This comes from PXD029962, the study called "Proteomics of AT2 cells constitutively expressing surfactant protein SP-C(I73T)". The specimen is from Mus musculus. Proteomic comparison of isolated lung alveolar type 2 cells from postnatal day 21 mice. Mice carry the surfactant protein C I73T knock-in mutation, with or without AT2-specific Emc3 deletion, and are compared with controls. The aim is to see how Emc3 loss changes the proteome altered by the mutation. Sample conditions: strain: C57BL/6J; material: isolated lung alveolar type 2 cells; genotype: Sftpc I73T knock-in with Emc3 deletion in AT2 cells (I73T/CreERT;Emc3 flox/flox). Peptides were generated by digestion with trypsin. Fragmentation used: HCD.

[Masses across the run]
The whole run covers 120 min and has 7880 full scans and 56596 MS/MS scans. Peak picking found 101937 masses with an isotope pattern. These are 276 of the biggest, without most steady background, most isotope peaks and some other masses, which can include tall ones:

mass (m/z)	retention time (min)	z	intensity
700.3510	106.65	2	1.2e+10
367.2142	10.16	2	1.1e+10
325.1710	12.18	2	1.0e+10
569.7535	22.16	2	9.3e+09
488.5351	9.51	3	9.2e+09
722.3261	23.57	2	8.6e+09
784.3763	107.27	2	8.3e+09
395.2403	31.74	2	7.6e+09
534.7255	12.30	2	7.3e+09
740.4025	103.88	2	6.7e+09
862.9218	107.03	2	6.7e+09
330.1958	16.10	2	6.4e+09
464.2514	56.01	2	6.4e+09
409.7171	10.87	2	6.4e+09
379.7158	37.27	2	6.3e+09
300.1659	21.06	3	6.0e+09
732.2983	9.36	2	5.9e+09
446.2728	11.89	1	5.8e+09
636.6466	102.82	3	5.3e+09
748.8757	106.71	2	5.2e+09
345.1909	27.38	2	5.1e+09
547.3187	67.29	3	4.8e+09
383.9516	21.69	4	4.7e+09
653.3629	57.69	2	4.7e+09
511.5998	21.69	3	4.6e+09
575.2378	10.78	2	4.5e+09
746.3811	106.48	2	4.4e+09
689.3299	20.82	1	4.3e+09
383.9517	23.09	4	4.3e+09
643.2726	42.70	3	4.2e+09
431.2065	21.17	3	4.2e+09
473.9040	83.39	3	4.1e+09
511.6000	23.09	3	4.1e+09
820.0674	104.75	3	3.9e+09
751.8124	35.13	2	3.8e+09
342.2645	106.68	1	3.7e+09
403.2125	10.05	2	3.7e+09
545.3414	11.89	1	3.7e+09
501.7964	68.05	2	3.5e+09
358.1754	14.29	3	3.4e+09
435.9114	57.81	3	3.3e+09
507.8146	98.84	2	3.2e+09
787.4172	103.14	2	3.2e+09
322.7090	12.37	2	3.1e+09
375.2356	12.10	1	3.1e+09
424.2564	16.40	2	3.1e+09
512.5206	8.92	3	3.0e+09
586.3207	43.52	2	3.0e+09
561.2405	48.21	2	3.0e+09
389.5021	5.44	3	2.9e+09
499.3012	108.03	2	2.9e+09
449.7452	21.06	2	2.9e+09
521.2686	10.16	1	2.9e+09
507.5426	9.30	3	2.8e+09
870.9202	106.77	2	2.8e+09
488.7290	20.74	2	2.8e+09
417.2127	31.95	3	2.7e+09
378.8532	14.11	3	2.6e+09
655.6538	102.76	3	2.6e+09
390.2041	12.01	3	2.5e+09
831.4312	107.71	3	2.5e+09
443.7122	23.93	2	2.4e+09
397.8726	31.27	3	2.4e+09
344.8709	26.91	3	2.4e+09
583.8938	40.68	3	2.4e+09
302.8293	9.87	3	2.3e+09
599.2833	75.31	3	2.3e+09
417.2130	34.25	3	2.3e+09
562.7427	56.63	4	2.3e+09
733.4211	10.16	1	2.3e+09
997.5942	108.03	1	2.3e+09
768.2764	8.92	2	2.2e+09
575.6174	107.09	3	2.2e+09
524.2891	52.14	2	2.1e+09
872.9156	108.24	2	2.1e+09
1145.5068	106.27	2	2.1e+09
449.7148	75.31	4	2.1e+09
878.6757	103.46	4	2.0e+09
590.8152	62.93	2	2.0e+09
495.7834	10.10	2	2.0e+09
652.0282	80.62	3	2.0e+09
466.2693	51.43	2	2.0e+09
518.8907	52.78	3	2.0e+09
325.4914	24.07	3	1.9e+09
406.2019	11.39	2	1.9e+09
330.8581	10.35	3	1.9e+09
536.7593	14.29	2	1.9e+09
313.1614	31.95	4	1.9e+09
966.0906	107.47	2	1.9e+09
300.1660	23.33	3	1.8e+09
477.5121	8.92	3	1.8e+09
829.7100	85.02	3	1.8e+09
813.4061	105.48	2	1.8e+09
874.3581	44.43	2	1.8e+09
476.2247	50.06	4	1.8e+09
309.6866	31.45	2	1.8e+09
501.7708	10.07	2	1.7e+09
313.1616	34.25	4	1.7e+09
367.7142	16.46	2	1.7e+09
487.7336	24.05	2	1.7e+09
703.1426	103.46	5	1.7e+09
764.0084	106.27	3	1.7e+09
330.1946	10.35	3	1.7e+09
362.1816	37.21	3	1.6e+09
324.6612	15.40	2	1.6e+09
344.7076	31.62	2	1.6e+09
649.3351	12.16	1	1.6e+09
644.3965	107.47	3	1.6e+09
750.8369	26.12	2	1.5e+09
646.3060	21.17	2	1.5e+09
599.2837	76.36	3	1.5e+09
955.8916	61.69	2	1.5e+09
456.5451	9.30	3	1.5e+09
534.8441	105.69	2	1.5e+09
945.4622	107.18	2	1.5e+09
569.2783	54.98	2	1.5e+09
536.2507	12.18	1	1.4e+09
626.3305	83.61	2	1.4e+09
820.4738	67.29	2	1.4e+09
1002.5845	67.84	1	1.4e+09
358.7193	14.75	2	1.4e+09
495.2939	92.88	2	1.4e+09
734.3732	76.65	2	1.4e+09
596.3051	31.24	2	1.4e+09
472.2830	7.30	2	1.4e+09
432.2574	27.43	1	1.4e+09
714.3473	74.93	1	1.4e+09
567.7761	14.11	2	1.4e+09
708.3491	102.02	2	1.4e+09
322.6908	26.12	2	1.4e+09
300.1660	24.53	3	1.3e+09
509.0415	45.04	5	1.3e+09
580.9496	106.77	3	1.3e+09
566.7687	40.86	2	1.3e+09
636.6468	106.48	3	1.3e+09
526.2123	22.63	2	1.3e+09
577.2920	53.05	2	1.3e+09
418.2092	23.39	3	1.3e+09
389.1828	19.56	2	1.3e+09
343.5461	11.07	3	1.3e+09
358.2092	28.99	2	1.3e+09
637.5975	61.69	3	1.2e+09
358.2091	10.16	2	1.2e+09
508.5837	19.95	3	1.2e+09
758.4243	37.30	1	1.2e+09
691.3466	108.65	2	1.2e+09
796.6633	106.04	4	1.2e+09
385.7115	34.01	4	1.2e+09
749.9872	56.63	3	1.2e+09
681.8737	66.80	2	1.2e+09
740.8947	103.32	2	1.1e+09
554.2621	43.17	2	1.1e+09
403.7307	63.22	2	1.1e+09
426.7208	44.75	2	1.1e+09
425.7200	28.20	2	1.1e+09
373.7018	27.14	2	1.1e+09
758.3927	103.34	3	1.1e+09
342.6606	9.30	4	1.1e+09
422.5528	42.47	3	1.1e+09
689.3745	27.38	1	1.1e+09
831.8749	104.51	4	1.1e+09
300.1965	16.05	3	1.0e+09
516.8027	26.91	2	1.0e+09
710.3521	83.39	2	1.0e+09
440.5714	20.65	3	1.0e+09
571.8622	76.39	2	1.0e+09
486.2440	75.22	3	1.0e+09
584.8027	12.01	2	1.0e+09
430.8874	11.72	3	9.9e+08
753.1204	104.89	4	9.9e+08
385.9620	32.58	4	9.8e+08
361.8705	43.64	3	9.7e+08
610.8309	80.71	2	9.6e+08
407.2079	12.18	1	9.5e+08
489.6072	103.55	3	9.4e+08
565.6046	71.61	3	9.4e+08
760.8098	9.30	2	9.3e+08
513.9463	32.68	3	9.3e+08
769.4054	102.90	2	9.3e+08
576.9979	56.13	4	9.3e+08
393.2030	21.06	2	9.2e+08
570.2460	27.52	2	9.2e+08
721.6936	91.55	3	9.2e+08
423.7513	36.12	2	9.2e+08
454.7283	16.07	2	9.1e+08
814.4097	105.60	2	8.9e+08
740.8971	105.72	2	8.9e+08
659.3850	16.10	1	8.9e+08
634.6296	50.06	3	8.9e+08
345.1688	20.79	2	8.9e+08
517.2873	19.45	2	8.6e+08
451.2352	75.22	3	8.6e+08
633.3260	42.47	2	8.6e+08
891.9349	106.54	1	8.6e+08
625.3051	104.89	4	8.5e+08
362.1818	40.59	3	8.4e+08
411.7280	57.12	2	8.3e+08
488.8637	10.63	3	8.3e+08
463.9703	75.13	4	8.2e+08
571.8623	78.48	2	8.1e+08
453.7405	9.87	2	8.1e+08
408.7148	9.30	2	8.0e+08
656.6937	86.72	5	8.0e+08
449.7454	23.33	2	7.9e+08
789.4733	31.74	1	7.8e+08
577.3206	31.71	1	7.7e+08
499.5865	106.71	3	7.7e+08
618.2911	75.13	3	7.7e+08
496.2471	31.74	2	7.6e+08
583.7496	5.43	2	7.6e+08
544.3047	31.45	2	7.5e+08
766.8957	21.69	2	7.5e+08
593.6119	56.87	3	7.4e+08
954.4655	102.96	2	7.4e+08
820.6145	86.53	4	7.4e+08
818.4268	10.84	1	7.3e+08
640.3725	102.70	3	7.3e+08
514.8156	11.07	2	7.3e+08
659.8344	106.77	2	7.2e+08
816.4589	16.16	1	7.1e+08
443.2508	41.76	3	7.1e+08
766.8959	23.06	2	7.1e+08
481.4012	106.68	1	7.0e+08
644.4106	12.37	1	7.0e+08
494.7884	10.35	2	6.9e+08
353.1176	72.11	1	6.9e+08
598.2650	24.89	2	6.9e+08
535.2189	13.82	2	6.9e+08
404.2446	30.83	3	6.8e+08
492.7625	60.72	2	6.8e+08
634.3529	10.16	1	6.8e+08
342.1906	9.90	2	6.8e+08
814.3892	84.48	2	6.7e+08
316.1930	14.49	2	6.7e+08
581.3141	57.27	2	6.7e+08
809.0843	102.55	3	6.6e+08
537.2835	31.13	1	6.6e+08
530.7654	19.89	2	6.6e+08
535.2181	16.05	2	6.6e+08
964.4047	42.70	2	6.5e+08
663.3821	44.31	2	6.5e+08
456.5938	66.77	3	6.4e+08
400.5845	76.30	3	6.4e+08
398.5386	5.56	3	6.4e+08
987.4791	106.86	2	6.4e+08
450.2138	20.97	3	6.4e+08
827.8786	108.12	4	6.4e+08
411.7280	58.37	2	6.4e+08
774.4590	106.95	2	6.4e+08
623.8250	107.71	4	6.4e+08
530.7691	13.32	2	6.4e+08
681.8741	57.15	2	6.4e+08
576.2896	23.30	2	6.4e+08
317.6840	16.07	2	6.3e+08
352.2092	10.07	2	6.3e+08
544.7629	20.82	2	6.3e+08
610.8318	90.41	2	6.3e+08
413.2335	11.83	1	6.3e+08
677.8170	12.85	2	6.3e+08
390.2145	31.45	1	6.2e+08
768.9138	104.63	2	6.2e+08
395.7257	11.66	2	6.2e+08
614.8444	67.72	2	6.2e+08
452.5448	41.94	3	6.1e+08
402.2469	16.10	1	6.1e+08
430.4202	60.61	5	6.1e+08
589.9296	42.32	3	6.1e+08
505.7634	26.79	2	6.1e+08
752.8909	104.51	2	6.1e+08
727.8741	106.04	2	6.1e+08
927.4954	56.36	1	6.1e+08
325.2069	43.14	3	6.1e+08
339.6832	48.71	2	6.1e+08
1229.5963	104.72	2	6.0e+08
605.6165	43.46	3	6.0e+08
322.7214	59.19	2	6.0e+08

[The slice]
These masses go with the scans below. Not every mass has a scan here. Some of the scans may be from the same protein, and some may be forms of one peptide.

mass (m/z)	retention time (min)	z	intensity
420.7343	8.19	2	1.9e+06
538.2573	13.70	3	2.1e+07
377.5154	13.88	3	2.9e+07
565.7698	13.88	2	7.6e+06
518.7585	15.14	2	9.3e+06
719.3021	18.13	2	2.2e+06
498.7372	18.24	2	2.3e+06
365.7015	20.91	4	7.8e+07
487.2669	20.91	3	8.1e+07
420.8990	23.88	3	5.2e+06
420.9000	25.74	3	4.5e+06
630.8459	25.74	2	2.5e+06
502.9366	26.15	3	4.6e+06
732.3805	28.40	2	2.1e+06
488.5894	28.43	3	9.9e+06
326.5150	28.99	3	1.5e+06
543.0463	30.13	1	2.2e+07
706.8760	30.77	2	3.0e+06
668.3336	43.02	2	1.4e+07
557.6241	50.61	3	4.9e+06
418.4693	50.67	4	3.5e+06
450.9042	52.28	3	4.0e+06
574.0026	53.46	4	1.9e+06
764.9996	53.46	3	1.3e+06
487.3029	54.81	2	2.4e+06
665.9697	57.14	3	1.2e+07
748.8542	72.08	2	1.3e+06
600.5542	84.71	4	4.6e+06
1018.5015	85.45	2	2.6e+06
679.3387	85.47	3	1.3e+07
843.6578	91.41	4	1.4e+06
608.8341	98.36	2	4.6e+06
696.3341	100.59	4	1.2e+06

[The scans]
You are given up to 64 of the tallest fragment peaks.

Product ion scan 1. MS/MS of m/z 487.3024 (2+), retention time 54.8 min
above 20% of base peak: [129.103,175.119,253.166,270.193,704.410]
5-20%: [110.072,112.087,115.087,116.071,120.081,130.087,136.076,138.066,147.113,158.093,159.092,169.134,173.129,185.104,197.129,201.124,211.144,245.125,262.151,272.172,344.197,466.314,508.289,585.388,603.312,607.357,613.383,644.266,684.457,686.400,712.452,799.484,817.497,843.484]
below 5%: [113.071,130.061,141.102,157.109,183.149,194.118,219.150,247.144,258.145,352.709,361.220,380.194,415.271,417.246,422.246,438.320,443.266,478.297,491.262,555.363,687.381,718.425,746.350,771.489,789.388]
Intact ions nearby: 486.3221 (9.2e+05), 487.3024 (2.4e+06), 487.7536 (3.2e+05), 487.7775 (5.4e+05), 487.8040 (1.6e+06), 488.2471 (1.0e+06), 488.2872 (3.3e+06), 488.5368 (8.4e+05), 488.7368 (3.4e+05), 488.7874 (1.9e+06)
Annotated peaks:
y_1 +R 175.119
y_2 +S 262.151
y_3 +V 361.220
y_4 +F 508.289
y_5 +V 607.357
y_6 +P 704.410
y_6^2 352.709
b_2 +IR 270.193
b_4 +PV 466.314
b_5 +F 613.383
b_6 +V 712.452
b_7 +S 799.484
y_1-18 157.109
y_1-17 158.093
y_2-17 245.125
y_3-17 344.197
y_4-17 491.262
y_6-18 686.400
y_6-17 687.381
y_7-17 843.484
y_7-17^2 422.246
b_2-17 253.166
a_4 438.320
a_5 585.388
a_6 684.457
a_7 771.489
parent-18^2 478.297
int PV-28 169.134
int PV 197.129
int VF-28 219.150
int VF 247.144
int PVFV 443.266
immonium R-17 112.087
immonium F 120.081
Candidates:
1) IRPVFVSR - 99%

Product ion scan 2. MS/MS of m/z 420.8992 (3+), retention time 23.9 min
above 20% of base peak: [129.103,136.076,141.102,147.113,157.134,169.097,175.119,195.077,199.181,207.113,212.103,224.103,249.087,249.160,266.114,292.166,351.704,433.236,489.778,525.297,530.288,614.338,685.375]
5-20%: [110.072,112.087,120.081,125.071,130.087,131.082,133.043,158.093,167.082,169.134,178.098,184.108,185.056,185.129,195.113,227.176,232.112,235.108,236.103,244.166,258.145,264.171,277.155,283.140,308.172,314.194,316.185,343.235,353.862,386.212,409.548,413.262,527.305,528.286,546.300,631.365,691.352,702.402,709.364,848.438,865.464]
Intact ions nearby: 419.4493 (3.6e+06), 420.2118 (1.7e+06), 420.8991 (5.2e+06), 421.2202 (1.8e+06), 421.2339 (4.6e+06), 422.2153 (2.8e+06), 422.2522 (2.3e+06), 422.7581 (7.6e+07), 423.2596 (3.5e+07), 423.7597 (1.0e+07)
Annotated peaks:
y_1 +R 175.119
y_5 631.365
y_5^2 316.185
y_6 +A 702.402
y_6^2 351.704
y_7 +Y 865.464
y_7^2 433.236
y_8^2 +L 489.778
y_9^2 +A 525.297
b_2 +NP 212.103
b_3 +A 283.140
y_1-17 158.093
y_2-17 314.194
y_3-17 413.262
y_4-17 527.305
y_5-17 614.338
y_6-17 685.375
y_7-17 848.438
b_2-17 195.077
b_3-17 266.114
a_2 184.108
int PA-28 141.102
int AL-28 157.134
int PA 169.097
int AL 185.129
int YA-28 207.113
int YA 235.108
int LY-28 249.160
int LY 277.155
immonium R-17 112.087
immonium Y 136.076
Candidates:
1) NPALYASNVRR - 99%

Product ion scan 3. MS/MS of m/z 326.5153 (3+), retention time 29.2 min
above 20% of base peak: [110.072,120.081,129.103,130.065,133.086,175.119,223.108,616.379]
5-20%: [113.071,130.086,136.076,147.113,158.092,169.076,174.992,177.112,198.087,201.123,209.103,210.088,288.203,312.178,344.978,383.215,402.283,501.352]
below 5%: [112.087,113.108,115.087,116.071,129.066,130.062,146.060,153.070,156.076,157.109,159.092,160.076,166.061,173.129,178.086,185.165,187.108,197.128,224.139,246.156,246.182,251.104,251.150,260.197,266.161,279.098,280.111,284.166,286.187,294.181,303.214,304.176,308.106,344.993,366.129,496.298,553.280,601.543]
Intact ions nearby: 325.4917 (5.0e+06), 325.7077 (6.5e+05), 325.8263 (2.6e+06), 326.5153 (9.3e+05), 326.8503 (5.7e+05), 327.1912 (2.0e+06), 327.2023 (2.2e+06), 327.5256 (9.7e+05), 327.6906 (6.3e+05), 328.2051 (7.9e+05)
Annotated peaks: none made
Candidates: no confident match

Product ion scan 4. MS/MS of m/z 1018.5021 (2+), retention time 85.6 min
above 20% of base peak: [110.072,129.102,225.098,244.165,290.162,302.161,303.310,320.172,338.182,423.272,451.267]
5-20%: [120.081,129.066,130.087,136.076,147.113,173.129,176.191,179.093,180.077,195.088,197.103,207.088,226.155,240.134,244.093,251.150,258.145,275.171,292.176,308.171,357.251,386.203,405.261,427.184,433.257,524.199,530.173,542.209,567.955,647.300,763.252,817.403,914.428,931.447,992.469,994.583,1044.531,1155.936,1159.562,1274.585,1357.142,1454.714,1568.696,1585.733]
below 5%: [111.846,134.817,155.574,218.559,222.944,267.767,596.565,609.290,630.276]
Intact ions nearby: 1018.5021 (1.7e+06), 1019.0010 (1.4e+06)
Annotated peaks:
y_1 +K 147.113
y_2 +Q 275.171
y_5 +NEE 647.300
y_7 +GL 817.403
y_8 +N 931.447
y_9 +I 1044.531
y_10 +D 1159.562
y_11 +D 1274.585
y_14 +PVD 1585.733
b_2 +HS 225.098
b_3 +I 338.182
b_4 +L 451.267
b_9 992.469
y_1-18 129.102
y_1-17 130.087
y_2-17 258.145
y_3-18 386.203
y_5-17 630.276
y_8-17 914.428
y_14-17 1568.696
b_2-18 207.088
b_3-18 320.172
b_4-18 433.257
a_2 197.103
a_4 423.272
int NE 244.093
int PVDD 427.184
int PVDDD 542.209
immonium H 110.072
Candidates:
1) HSILPVDDDINGLNEEQK - 99%

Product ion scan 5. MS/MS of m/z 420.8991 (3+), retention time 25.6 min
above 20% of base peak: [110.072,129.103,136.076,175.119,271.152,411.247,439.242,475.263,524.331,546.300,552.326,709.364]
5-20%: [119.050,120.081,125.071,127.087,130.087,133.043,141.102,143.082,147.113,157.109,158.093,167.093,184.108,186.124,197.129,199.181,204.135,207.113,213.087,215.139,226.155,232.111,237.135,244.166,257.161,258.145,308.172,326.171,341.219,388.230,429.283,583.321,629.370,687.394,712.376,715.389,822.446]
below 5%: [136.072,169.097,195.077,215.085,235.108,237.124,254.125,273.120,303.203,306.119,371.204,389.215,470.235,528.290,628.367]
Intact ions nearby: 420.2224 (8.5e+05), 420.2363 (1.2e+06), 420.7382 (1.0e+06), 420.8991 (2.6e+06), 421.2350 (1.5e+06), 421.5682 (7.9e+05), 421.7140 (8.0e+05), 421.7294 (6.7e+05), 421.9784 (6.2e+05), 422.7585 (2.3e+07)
Annotated peaks:
y_1 +R 175.119
y_3 +NV 388.230
y_4 +S 475.263
y_5 +A 546.300
y_6 +Y 709.364
y_7 +L 822.446
b_2 +RN 271.152
b_4 +PA 439.242
b_5 +L 552.326
b_6 +Y 715.389
y_1-18 157.109
y_1-17 158.093
y_2-17 257.161
y_3-17 371.204
y_5-18 528.290
b_2-17 254.125
a_4 411.247
a_5 524.331
a_6 687.394
int PA-28 141.102
int PA 169.097
int YA-28 207.113
int YA 235.108
int ASN 273.120
immonium Y 136.076
Candidates:
1) RNPALYASNVR - 99%

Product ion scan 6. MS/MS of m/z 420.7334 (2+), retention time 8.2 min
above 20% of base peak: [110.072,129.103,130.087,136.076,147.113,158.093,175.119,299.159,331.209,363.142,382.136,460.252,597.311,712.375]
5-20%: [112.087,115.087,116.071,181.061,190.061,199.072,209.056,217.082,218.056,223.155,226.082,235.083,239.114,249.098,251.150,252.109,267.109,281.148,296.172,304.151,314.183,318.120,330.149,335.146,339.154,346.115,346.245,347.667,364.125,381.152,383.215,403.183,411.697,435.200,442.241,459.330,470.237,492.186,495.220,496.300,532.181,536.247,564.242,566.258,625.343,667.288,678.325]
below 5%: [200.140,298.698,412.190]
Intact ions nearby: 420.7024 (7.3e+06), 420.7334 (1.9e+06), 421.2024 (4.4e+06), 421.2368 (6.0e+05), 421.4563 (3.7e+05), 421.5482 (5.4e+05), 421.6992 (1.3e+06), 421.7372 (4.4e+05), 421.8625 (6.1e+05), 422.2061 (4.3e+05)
Annotated peaks:
y_1 +K 147.113
y_3 +AK 346.245
y_4 +L 459.330
y_5^2 +H 298.698
b_3 +DEH 382.136
b_4 +L 495.220
b_5 +A 566.258
y_1-18 129.103
y_1-17 130.087
b_3-18 364.125
a_2 217.082
immonium H 110.072
Candidates:
1) DEHLAKK - 75%

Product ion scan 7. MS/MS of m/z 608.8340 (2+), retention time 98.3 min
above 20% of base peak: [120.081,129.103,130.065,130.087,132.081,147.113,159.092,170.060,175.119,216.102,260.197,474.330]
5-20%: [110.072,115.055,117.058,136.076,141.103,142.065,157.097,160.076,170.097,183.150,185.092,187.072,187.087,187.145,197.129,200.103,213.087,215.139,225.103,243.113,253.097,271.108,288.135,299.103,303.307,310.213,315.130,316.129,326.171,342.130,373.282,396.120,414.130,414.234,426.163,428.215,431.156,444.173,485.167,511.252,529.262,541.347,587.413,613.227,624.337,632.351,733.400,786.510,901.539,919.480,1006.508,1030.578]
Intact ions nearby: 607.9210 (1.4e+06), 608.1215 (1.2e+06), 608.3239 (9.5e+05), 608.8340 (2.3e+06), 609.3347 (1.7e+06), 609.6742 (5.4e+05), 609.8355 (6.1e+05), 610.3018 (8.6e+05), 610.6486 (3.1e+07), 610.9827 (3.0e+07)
Annotated peaks:
y_1 +K 147.113
y_2 +L 260.197
y_3 +L 373.282
y_4 +T 474.330
y_5 +I 587.413
y_7 +AQ 786.510
y_8 +D 901.539
y_9 +E 1030.578
b_2 +WE 316.129
b_3 +D 431.156
y_1-18 129.103
y_1-17 130.087
b_5-17 613.227
a_2 288.135
int DAQ 315.130
int AQIT 414.234
int DAQI 428.215
int EDAQ 444.173
immonium W 159.092
Candidates:
1) WEDAQITLLK - 99%

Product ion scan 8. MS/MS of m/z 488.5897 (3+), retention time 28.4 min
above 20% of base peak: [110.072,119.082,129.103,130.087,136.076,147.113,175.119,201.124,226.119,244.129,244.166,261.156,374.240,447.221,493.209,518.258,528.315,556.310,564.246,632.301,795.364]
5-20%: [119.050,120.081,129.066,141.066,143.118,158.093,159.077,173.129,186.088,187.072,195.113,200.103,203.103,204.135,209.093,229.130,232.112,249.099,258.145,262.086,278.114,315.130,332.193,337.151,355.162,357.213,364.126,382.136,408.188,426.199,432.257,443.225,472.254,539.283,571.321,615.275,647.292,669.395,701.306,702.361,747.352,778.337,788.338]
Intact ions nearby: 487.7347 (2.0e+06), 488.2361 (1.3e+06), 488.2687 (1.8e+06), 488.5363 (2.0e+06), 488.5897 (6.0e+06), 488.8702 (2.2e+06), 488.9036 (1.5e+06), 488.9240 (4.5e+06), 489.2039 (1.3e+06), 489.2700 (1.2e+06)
Annotated peaks:
y_1 +K 147.113
y_2 +N 261.156
y_4 +GE 447.221
y_5 +A 518.258
y_6 +N 632.301
y_7 +Y 795.364
b_2 +KD 244.129
b_4 +AQ 443.225
b_5 +I 556.310
b_6 +L 669.395
y_1-18 129.103
y_1-17 130.087
y_6-17 615.275
y_7-17 778.337
b_2-18 226.119
b_4-17 426.199
b_5-17 539.283
a_5 528.315
int AG 129.066
int NA-28 158.093
int DA-28 159.077
int NA 186.088
int DA 187.072
int AQ 200.103
int YN 278.114
int DAQ 315.130
immonium Y 136.076
Candidates:
1) KDAQILYNAGENK - 99%
Probably mixed in: TC[Carbamidomethyl]VADESHAGC[Carbamidomethyl]EK/3 at m/z 488.54, with b_2 262.086, y_4 493.209, y_5 564.246, y_6 701.306, y_7 788.338

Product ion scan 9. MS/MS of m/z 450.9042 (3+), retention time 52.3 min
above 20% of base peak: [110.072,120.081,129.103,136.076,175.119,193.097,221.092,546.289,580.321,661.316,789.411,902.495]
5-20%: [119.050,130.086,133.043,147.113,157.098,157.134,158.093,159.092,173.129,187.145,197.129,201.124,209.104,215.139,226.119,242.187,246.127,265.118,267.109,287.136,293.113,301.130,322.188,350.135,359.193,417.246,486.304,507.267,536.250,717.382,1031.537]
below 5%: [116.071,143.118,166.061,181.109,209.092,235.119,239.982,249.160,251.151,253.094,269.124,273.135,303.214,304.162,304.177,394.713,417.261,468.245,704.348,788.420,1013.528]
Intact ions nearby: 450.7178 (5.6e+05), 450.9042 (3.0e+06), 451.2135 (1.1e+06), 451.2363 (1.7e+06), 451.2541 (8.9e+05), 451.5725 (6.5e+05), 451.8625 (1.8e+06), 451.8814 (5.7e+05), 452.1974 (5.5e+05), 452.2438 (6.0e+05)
Annotated peaks:
y_1 +R 175.119
y_2 +E 304.162
y_3 +I 417.246
y_4 +E 546.289
y_5 +D 661.316
y_6 +K 789.411
y_7 +L 902.495
y_8 +E 1031.537
b_2 +VG 157.098
y_1-17 158.093
y_2-17 287.136
y_8-18 1013.528
y_8-18^2 507.267
a_2 129.103
int GY-28 193.097
int GY 221.092
int LK 242.187
int YE-28 265.118
int YE 293.113
int GYE 350.135
immonium Y 136.076
Candidates:
1) VGYELKDEIER - 99%

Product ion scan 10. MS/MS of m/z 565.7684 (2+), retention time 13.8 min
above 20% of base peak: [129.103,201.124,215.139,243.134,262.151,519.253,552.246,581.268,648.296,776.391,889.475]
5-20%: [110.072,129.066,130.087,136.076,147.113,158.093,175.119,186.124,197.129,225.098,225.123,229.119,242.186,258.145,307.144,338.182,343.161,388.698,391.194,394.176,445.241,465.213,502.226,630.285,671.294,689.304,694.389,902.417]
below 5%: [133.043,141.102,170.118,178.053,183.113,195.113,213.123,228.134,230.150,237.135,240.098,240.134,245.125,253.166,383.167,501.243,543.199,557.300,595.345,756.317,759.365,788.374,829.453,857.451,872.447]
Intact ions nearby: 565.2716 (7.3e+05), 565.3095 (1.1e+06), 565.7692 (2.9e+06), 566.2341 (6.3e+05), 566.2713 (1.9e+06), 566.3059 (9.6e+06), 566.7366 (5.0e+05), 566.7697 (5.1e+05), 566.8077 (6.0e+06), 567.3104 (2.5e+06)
Annotated peaks:
y_1 +K 147.113
y_2 +C[Carbamidomethyl] 307.144
y_3 +S 394.176
y_4 +A 465.213
y_5 +S 552.246
y_6 +H 689.304
y_7 +V 788.374
y_8 +N 902.417
b_2 +DL 229.119
b_3 +N 343.161
y_1-18 129.103
y_1-17 130.087
y_6-18 671.294
a_2 201.124
int HSAS 383.167
immonium H 110.072
immonium C(cam) 133.043
Candidates:
1) DLNVHSASC[Carbamidomethyl]K - 99%

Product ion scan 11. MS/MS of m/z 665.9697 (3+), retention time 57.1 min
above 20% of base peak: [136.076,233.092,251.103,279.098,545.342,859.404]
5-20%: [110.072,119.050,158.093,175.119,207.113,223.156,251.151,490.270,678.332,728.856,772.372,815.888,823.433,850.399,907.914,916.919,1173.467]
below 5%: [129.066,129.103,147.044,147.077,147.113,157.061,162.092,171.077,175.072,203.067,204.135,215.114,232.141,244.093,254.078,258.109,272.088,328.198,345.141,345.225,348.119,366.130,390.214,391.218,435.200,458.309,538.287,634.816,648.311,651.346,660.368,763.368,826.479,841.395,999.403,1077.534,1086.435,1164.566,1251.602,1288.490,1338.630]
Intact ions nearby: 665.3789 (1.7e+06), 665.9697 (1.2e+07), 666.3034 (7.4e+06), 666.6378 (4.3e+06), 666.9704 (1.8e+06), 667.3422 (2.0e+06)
Annotated peaks:
y_1 +R 175.119
y_2 +G 232.141
y_3 +L 345.225
y_4 +L 458.309
y_5 +S 545.342
y_6 +D 660.368
y_7 +Y 823.433
y_8^2 +R 490.270
y_11^2 +SSD 634.816
y_12^2 +S 678.332
y_13^2 +T 728.856
y_14^2 +S 772.372
y_15^2 +S 815.888
y_16^2 +S 859.404
y_17^2 +D 916.919
b_2 +YD 279.098
b_3 +S 366.130
b_11 1173.467
y_1-17 158.093
y_2-17 215.114
y_3-17 328.198
y_9-17 1077.534
y_10-17 1164.566
y_11-17 1251.602
y_12-17 1338.630
y_14-18^2 763.368
y_16-18^2 850.399
y_17-18^2 907.914
b_3-18 348.119
a_2 251.103
int SS-28 147.077
int SS-18 157.061
int SS 175.072
int DS 203.067
int DRY 435.200
immonium Y 136.076
Candidates:
1) YDSSSTSSSDRYDSLLGR - 99%

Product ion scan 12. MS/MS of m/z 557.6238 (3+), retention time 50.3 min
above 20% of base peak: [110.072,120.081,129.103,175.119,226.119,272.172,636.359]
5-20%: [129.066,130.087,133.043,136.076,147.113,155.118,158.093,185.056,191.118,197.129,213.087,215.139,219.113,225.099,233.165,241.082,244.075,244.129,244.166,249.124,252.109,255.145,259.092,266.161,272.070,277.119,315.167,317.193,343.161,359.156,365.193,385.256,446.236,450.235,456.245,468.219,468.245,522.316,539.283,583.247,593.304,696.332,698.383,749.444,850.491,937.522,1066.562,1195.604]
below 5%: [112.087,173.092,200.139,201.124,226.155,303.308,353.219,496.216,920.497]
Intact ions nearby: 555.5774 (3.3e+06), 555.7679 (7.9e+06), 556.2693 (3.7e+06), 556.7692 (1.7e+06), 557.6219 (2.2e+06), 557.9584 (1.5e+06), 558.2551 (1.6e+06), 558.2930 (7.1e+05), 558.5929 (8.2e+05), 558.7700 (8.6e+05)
Annotated peaks:
y_1 +R 175.119
y_2 +P 272.172
y_3 +I 385.256
y_4 +H 522.316
y_5 +N 636.359
y_6 +L 749.444
y_7 +T 850.491
y_8 +S 937.522
y_9 +E 1066.562
y_10 +E 1195.604
b_2 +KA 200.139
y_1-17 158.093
y_2-17 255.145
y_8-17 920.497
b_6-17^2 359.156
int AF-28 191.118
int TL-18 197.129
int TL 215.139
int AF 219.113
int EE-18 241.082
int FE-28 249.124
int NH 252.109
int EE 259.092
int FE 277.119
int LNH 365.193
immonium H 110.072
immonium R-17 112.087
immonium F 120.081
Candidates:
1) KAFEEESTLNHIPR - 99%

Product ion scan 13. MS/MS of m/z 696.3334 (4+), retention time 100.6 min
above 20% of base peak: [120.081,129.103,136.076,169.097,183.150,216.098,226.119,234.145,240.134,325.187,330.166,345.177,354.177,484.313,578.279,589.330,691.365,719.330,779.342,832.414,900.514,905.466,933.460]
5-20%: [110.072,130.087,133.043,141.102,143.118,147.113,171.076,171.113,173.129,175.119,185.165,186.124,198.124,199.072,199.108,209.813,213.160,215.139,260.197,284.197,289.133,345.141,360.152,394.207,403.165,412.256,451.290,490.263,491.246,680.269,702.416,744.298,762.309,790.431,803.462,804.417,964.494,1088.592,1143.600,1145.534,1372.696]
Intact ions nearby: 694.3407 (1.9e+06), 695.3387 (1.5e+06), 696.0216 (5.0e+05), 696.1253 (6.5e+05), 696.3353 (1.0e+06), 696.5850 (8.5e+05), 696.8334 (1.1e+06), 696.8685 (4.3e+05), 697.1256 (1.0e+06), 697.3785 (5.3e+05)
Annotated peaks:
y_1 +K 147.113
y_2 +S 234.145
y_4 +QE 491.246
y_5 +S 578.279
y_6 +L 691.365
y_7 +V 790.431
y_11 1143.600
b_4 360.152
b_7 +C[Carbamidomethyl]EL 762.309
y_1-18 129.103
y_1-17 130.087
y_3-18 345.177
b_7-18 744.298
int PAA 240.134
int SQE 345.141
int PAAN 354.177
int C[Carbamidomethyl]EL 403.165
immonium F 120.081
immonium C(cam) 133.043
Candidates:
1) GSNTC[Carbamidomethyl]ELVFEDC[Carbamidomethyl]KVPAANVLSQESK - 90%

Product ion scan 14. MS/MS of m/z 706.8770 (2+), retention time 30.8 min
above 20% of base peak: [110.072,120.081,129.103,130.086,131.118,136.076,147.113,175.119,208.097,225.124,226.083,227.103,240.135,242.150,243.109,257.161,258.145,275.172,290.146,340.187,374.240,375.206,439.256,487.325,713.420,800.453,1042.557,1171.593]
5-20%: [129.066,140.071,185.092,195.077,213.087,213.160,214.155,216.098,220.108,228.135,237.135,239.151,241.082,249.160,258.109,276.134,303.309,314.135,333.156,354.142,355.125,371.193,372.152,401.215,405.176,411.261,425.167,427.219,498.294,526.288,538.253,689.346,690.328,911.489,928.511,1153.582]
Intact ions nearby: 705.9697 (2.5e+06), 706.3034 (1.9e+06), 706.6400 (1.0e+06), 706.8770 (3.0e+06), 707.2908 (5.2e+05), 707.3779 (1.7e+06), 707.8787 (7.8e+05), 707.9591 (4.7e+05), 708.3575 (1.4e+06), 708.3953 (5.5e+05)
Annotated peaks:
y_1 +K 147.113
y_2 +Q 275.172
y_3 +V 374.240
y_4 +L 487.325
y_6 +PE 713.420
y_7 +S 800.453
y_8 +Q 928.511
y_9 +N 1042.557
y_10 +E 1171.593
b_2 +LQ 242.150
b_3 +E 371.193
y_1-18 129.103
y_1-17 130.086
y_2-18 257.161
y_2-17 258.145
y_8-17 911.489
y_10-18 1153.582
b_2-17 225.124
a_2 214.155
int SPE 314.135
int PEL 340.187
int QEN-18 354.142
int QEN 372.152
int SPEL 427.219
int PELV 439.256
Candidates:
1) LQENQSPELVQK - 99%

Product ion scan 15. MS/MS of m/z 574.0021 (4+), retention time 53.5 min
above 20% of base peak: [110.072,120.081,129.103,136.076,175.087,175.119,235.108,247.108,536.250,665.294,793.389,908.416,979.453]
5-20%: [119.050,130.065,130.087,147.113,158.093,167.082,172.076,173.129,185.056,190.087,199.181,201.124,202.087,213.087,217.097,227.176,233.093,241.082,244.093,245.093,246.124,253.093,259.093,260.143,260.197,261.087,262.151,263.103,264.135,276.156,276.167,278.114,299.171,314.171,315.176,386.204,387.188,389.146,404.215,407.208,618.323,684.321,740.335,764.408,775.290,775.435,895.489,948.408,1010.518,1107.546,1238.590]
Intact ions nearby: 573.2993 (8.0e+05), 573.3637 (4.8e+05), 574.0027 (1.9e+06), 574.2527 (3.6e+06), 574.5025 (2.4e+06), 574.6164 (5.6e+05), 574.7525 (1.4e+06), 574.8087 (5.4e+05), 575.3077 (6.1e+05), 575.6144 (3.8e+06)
Annotated peaks:
y_1 +R 175.119
y_2 +T 276.167
y_3 +M 407.208
y_4 +E 536.250
y_5 +E 665.294
y_6 +K 793.389
y_7 +D 908.416
y_8 +A 979.453
y_9 +K 1107.546
y_10 +M 1238.590
y_11^2 +E 684.321
b_2 +DF 263.103
y_1-17 158.093
b_2-18 245.093
a_2 235.108
int EE-18 241.082
int NE 244.093
int EE 259.093
int MK 260.143
int YN 278.114
int KEE 387.188
immonium F 120.081
immonium Y 136.076
Candidates:
1) DFQYNEEEMKADKEEMTR - 99%

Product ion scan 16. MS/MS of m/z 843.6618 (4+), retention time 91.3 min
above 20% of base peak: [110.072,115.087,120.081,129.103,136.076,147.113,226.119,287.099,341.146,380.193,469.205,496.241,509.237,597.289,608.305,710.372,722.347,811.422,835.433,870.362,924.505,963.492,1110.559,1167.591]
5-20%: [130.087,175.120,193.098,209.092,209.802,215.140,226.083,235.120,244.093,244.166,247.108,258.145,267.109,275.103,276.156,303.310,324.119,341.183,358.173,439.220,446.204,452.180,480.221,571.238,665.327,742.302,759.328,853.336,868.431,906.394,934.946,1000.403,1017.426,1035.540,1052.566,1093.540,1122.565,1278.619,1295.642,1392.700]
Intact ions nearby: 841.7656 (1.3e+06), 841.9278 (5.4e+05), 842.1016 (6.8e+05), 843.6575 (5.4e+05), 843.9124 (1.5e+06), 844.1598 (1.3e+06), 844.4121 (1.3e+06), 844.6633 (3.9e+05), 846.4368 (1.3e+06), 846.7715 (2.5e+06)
Annotated peaks:
y_1 +K 147.113
y_2 +E 276.156
y_3 +Y 439.220
y_4 +G 496.241
y_5 +T 597.289
y_6 +I 710.372
y_7 +T 811.422
y_8 +I 924.505
y_9 +Q 1052.566
y_10 +D 1167.591
y_11 +Q 1295.642
y_12 +P 1392.700
b_3 +LEH 380.193
b_4 +E 509.237
b_5 +V 608.305
b_6 +N 722.347
b_7 +I 835.433
b_8 +Q 963.492
b_9 +F 1110.559
y_1-18 129.103
y_1-17 130.087
y_2-18 258.145
y_9-17 1035.540
y_11-17 1278.619
b_9-17 1093.540
a_2 215.140
int QP 226.119
int QD 244.093
int EH 267.109
int DGN 287.099
int PQD 341.146
int PDK 341.183
int QPQD 469.205
int HEVN 480.221
int PDKDD 571.238
immonium H 110.072
immonium F 120.081
immonium Y 136.076
Candidates:
1) LEHEVNIQFPDKDDGNQPQDQITITGYEK - 99%

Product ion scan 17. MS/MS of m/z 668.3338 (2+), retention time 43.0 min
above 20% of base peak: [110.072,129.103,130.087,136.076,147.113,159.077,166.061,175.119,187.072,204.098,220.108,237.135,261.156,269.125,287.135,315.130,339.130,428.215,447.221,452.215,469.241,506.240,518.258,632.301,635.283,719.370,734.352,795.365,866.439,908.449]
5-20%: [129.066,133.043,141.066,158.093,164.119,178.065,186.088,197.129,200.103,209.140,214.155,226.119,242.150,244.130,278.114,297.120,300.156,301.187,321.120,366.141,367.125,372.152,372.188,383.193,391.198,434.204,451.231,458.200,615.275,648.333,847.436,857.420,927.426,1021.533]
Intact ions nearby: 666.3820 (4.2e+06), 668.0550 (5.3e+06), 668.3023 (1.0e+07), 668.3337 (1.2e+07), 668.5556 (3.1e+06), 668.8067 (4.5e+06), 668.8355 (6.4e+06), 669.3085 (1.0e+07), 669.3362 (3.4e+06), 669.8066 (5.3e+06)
Against scan 8, this peptide measures about 128.09 Da lighter. Shared peaks include scan 8's y_1, y_2, y_4, y_5, y_6 and y_7. Moved by the same mass: that scan's b_4 to 315.130 (b_3 here), b_5 to 428.215 (b_4 here).
Annotated peaks:
y_1 +K 147.113
y_2 +N 261.156
y_4 +GE 447.221
y_5 +A 518.258
y_6 +N 632.301
y_7 +Y 795.365
y_8 +L 908.449
y_9 +I 1021.533
b_2 +DA 187.072
b_3 +Q 315.130
b_4 +I 428.215
y_1-18 129.103
y_1-17 130.087
y_2-17 244.130
y_3-18 372.188
y_6-17 615.275
b_3-18 297.120
a_2 159.077
a_3 287.135
int AG 129.066
int NA-28 158.093
int NA 186.088
int AQ 200.103
int QI-28 214.155
int QI 242.150
int YN 278.114
int NAGE 372.152
int LYN 391.198
immonium Y 136.076
Candidates:
1) DAQILYNAGENK - 99%

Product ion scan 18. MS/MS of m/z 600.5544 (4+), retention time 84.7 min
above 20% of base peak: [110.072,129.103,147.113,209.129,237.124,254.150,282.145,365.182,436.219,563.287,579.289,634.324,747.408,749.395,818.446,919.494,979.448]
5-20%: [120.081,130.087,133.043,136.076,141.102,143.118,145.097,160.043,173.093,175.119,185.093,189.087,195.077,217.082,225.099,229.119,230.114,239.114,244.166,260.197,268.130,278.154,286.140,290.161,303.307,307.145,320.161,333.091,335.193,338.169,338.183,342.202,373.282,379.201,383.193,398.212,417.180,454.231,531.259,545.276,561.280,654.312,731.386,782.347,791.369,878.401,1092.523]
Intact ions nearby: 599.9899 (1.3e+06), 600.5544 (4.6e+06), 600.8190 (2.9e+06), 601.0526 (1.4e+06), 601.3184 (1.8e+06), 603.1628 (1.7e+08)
Annotated peaks:
y_1 +K 147.113
y_3 +ST 335.193
y_6 +GFD 654.312
y_7 +H 791.369
y_8 +S 878.401
y_9 +T 979.448
y_10 +I 1092.523
b_2 +HS 225.099
b_3 +L 338.183
b_6 +PSG 579.289
b_8 +LG 749.395
y_1-18 129.103
y_1-17 130.087
b_6-18 561.280
b_8-18 731.386
immonium H 110.072
immonium F 120.081
Candidates:
1) HSLPSGLGLSETQITSHGFDSTK - 99%

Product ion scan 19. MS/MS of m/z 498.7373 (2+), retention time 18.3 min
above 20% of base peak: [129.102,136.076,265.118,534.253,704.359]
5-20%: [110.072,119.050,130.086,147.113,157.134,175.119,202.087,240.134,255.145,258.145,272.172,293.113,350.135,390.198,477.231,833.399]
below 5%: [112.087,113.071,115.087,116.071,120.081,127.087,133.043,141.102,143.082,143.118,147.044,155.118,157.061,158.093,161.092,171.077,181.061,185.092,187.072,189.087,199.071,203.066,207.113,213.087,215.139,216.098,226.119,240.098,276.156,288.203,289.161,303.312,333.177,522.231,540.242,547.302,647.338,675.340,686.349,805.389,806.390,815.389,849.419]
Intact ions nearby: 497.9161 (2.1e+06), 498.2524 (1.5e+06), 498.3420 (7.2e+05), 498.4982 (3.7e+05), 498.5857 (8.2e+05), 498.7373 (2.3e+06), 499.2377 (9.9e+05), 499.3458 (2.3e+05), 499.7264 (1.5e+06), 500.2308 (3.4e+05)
Annotated peaks:
y_1 +K 147.113
y_2 +E 276.156
y_3 +G 333.177
y_4 +G 390.198
y_5 +S 477.231
y_6 +G 534.253
y_7 +L 647.338
y_8 +G 704.359
y_9 +E 833.399
b_2 +YE 293.113
b_3 +G 350.135
y_1-18 129.102
y_1-17 130.086
y_2-18 258.145
y_8-18 686.349
y_9-18 815.389
a_2 265.118
int EG 187.072
immonium Y 136.076
Candidates:
1) YEGLGSGGEK - 99%

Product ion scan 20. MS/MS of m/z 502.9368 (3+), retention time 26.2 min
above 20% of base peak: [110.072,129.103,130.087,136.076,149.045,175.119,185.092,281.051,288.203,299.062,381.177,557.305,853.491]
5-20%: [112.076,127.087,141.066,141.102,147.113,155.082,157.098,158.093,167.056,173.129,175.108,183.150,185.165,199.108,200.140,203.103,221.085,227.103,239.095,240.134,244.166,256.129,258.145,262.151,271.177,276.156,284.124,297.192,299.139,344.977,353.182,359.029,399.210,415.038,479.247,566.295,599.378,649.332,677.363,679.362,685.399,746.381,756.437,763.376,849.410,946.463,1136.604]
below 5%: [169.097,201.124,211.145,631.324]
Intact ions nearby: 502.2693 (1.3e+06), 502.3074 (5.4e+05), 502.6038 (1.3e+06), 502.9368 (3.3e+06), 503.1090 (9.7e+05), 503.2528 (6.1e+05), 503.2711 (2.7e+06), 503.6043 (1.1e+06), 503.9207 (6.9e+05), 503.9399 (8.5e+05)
Annotated peaks:
y_1 +R 175.119
y_2 +L 288.203
y_5 +PGD 557.305
y_6 +K 685.399
y_7 +A 756.437
y_8 +P 853.491
y_11 +GPE 1136.604
b_2 +TT 203.103
y_1-17 158.093
y_2-17 271.177
b_2-18 185.092
b_3-18 256.129
b_4-18 353.182
a_2 175.108
int GPE 284.124
int PAK 297.192
int PGPE 381.177
int PAKPGD 566.295
Candidates:
1) TTAPGPEPAKPGDLR - 99%

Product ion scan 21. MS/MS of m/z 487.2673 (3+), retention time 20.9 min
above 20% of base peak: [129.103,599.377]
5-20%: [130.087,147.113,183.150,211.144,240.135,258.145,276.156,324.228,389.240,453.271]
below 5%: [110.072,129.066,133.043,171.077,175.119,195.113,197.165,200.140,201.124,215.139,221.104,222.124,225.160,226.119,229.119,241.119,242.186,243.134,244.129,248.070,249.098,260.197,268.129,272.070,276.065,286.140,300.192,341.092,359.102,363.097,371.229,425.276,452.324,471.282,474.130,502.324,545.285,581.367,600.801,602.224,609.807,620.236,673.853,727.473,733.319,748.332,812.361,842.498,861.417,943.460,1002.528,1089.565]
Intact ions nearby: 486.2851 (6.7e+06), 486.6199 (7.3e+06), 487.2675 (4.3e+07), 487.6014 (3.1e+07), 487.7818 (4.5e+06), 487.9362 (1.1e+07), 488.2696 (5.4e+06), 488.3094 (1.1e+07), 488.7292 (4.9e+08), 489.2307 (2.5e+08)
Annotated peaks:
y_1 +K 147.113
y_2 +L 260.197
y_3 +E 389.240
y_9 1089.565
y_9^2 545.285
y_10^2 +Q[Deamidated] 609.807
y_11^2 +K 673.853
b_2 +LK 242.186
b_3 +Q[Deamidated] 371.229
b_10^2 600.801
y_1-18 129.103
y_1-17 130.087
b_2-17 225.160
immonium C(cam) 133.043
Candidates:
1) LKQ[Deamidated]AQVEIC[Carbamidomethyl]ELK - 95%

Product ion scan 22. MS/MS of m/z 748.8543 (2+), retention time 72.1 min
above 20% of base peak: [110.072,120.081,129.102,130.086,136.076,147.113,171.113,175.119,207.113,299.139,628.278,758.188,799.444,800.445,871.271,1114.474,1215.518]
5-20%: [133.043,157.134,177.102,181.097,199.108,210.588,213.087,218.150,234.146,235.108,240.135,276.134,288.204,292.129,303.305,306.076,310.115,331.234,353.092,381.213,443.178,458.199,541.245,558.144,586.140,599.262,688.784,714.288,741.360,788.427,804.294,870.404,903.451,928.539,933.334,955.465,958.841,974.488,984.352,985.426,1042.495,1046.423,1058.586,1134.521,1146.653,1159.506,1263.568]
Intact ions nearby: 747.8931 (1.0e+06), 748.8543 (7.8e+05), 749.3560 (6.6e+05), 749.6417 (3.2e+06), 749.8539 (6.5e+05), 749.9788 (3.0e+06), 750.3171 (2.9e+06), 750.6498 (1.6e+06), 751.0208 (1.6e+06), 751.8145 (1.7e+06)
Annotated peaks:
y_1 +K 147.113
y_2 +S 234.146
y_3 +F 381.213
y_4 +C[Carbamidomethyl] 541.245
y_5 +S 628.278
y_6 +L 741.360
y_7 +E 870.404
y_8 +D 985.426
y_9 +E 1114.474
y_10 +T 1215.518
b_11 1263.568
y_1-18 129.102
y_1-17 130.086
y_10-18^2 599.262
a_2 157.134
int PTED 443.178
immonium F 120.081
immonium C(cam) 133.043
Candidates:
1) LAPTEDELSC[Carbamidomethyl]FSK - 99%

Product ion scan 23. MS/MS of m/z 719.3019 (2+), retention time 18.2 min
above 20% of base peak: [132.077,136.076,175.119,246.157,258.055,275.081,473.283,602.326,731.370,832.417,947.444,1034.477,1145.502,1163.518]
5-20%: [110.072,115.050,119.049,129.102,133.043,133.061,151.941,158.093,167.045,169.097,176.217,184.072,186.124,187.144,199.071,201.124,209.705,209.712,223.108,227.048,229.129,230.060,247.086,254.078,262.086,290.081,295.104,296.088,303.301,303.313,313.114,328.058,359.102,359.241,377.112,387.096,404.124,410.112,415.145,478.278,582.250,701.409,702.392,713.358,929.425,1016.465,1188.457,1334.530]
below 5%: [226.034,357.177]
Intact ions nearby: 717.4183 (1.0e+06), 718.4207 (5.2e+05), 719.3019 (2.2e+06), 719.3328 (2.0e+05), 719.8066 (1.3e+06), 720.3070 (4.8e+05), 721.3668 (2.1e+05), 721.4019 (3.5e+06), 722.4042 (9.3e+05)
Annotated peaks:
y_1 +R 175.119
y_2 +A 246.157
y_3 +I 359.241
y_4 +N 473.283
y_5 +E 602.326
y_6 +E 731.370
y_7 +T 832.417
y_8 +D 947.444
y_9 +S 1034.477
y_10 +E 1163.518
b_2 +NC[Carbamidomethyl] 275.081
b_3 +E 404.124
y_1-17 158.093
y_2-17 229.129
y_6-18 713.358
y_8-18 929.425
y_9-18 1016.465
y_10-18 1145.502
b_2-17 258.055
b_3-17 387.096
a_2 247.086
int C[Carbamidomethyl]E-28 262.086
int C[Carbamidomethyl]E 290.081
int ENI 357.177
int C[Carbamidomethyl]ES-18 359.102
int C[Carbamidomethyl]ES 377.112
immonium C(cam) 133.043
Candidates:
1) NC[Carbamidomethyl]ESDTEENIAR - 99%

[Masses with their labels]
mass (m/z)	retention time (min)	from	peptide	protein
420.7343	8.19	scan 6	DEHLAKK (uncertain)	Anxa3, if the peptide is right
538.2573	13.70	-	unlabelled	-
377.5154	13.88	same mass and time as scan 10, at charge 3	DLNVHSASC[Carbamidomethyl]K	Chil4
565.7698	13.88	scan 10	DLNVHSASC[Carbamidomethyl]K	Chil4
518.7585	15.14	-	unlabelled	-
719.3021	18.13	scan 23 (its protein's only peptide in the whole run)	NC[Carbamidomethyl]ESDTEENIAR	Dapk2 (rests on one peptide)
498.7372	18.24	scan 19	YEGLGSGGEK	Actr10
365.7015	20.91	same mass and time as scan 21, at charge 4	LKQ[Deamidated]AQVEIC[Carbamidomethyl]ELK	Golgb1
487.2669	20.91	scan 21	LKQ[Deamidated]AQVEIC[Carbamidomethyl]ELK	Golgb1
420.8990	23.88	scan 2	NPALYASNVRR	Lpcat1
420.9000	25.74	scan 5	RNPALYASNVR	Lpcat1
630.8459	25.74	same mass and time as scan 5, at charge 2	RNPALYASNVR	Lpcat1
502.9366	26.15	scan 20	TTAPGPEPAKPGDLR	Zc3h18
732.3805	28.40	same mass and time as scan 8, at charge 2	KDAQILYNAGENK	Anxa3
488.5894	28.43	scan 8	KDAQILYNAGENK	Anxa3
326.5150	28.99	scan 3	unlabelled	-
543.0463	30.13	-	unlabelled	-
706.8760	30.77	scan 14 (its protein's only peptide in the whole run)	LQENQSPELVQK	Os9 (rests on one peptide)
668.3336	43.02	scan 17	DAQILYNAGENK	Anxa3
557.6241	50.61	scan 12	KAFEEESTLNHIPR	Chil4
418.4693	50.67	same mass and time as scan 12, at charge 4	KAFEEESTLNHIPR	Chil4
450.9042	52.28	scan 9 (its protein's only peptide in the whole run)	VGYELKDEIER	Prpf31 (rests on one peptide)
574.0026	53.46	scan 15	DFQYNEEEMKADKEEMTR	Atp6v1c1
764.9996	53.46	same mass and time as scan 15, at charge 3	DFQYNEEEMKADKEEMTR	Atp6v1c1
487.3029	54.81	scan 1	IRPVFVSR	Lpcat1
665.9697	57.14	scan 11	YDSSSTSSSDRYDSLLGR	Ppp1r12a
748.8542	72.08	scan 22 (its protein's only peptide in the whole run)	LAPTEDELSC[Carbamidomethyl]FSK	Atf7ip (rests on one peptide)
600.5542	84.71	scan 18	HSLPSGLGLSETQITSHGFDSTK	Arfip1
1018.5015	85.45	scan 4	HSILPVDDDINGLNEEQK	Ivd
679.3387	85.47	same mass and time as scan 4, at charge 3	HSILPVDDDINGLNEEQK	Ivd
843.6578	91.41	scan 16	LEHEVNIQFPDKDDGNQPQDQITITGYEK	Hdlbp
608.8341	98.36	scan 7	WEDAQITLLK	Snx2
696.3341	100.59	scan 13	GSNTC[Carbamidomethyl]ELVFEDC[Carbamidomethyl]KVPAANVLSQESK	Ivd

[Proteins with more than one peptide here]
- Scans 1, 2 and 5: 3 peptides of Lysophosphatidylcholine acyltransferase 1 (Lpcat1, Q3TFD2). These scans cover residues 170-177 and 285-296 of its 534 residues.
- Scans 4 and 13: 2 peptides of Isovaleryl-CoA dehydrogenase, mitochondrial (Ivd, Q9JHI5). These scans cover residues 31-48 and 248-272 of its 424 residues.
- Scans 8 and 17: 2 peptides of Annexin A3 (Anxa3, O35639). These scans cover residues 177-189 of its 323 residues. Scan 6 may belong here too.
- Scans 10 and 12: 2 peptides of Chitinase-like protein 4 (Chil4, Q91Z98). These scans cover residues 164-177 and 386-395 of its 402 residues.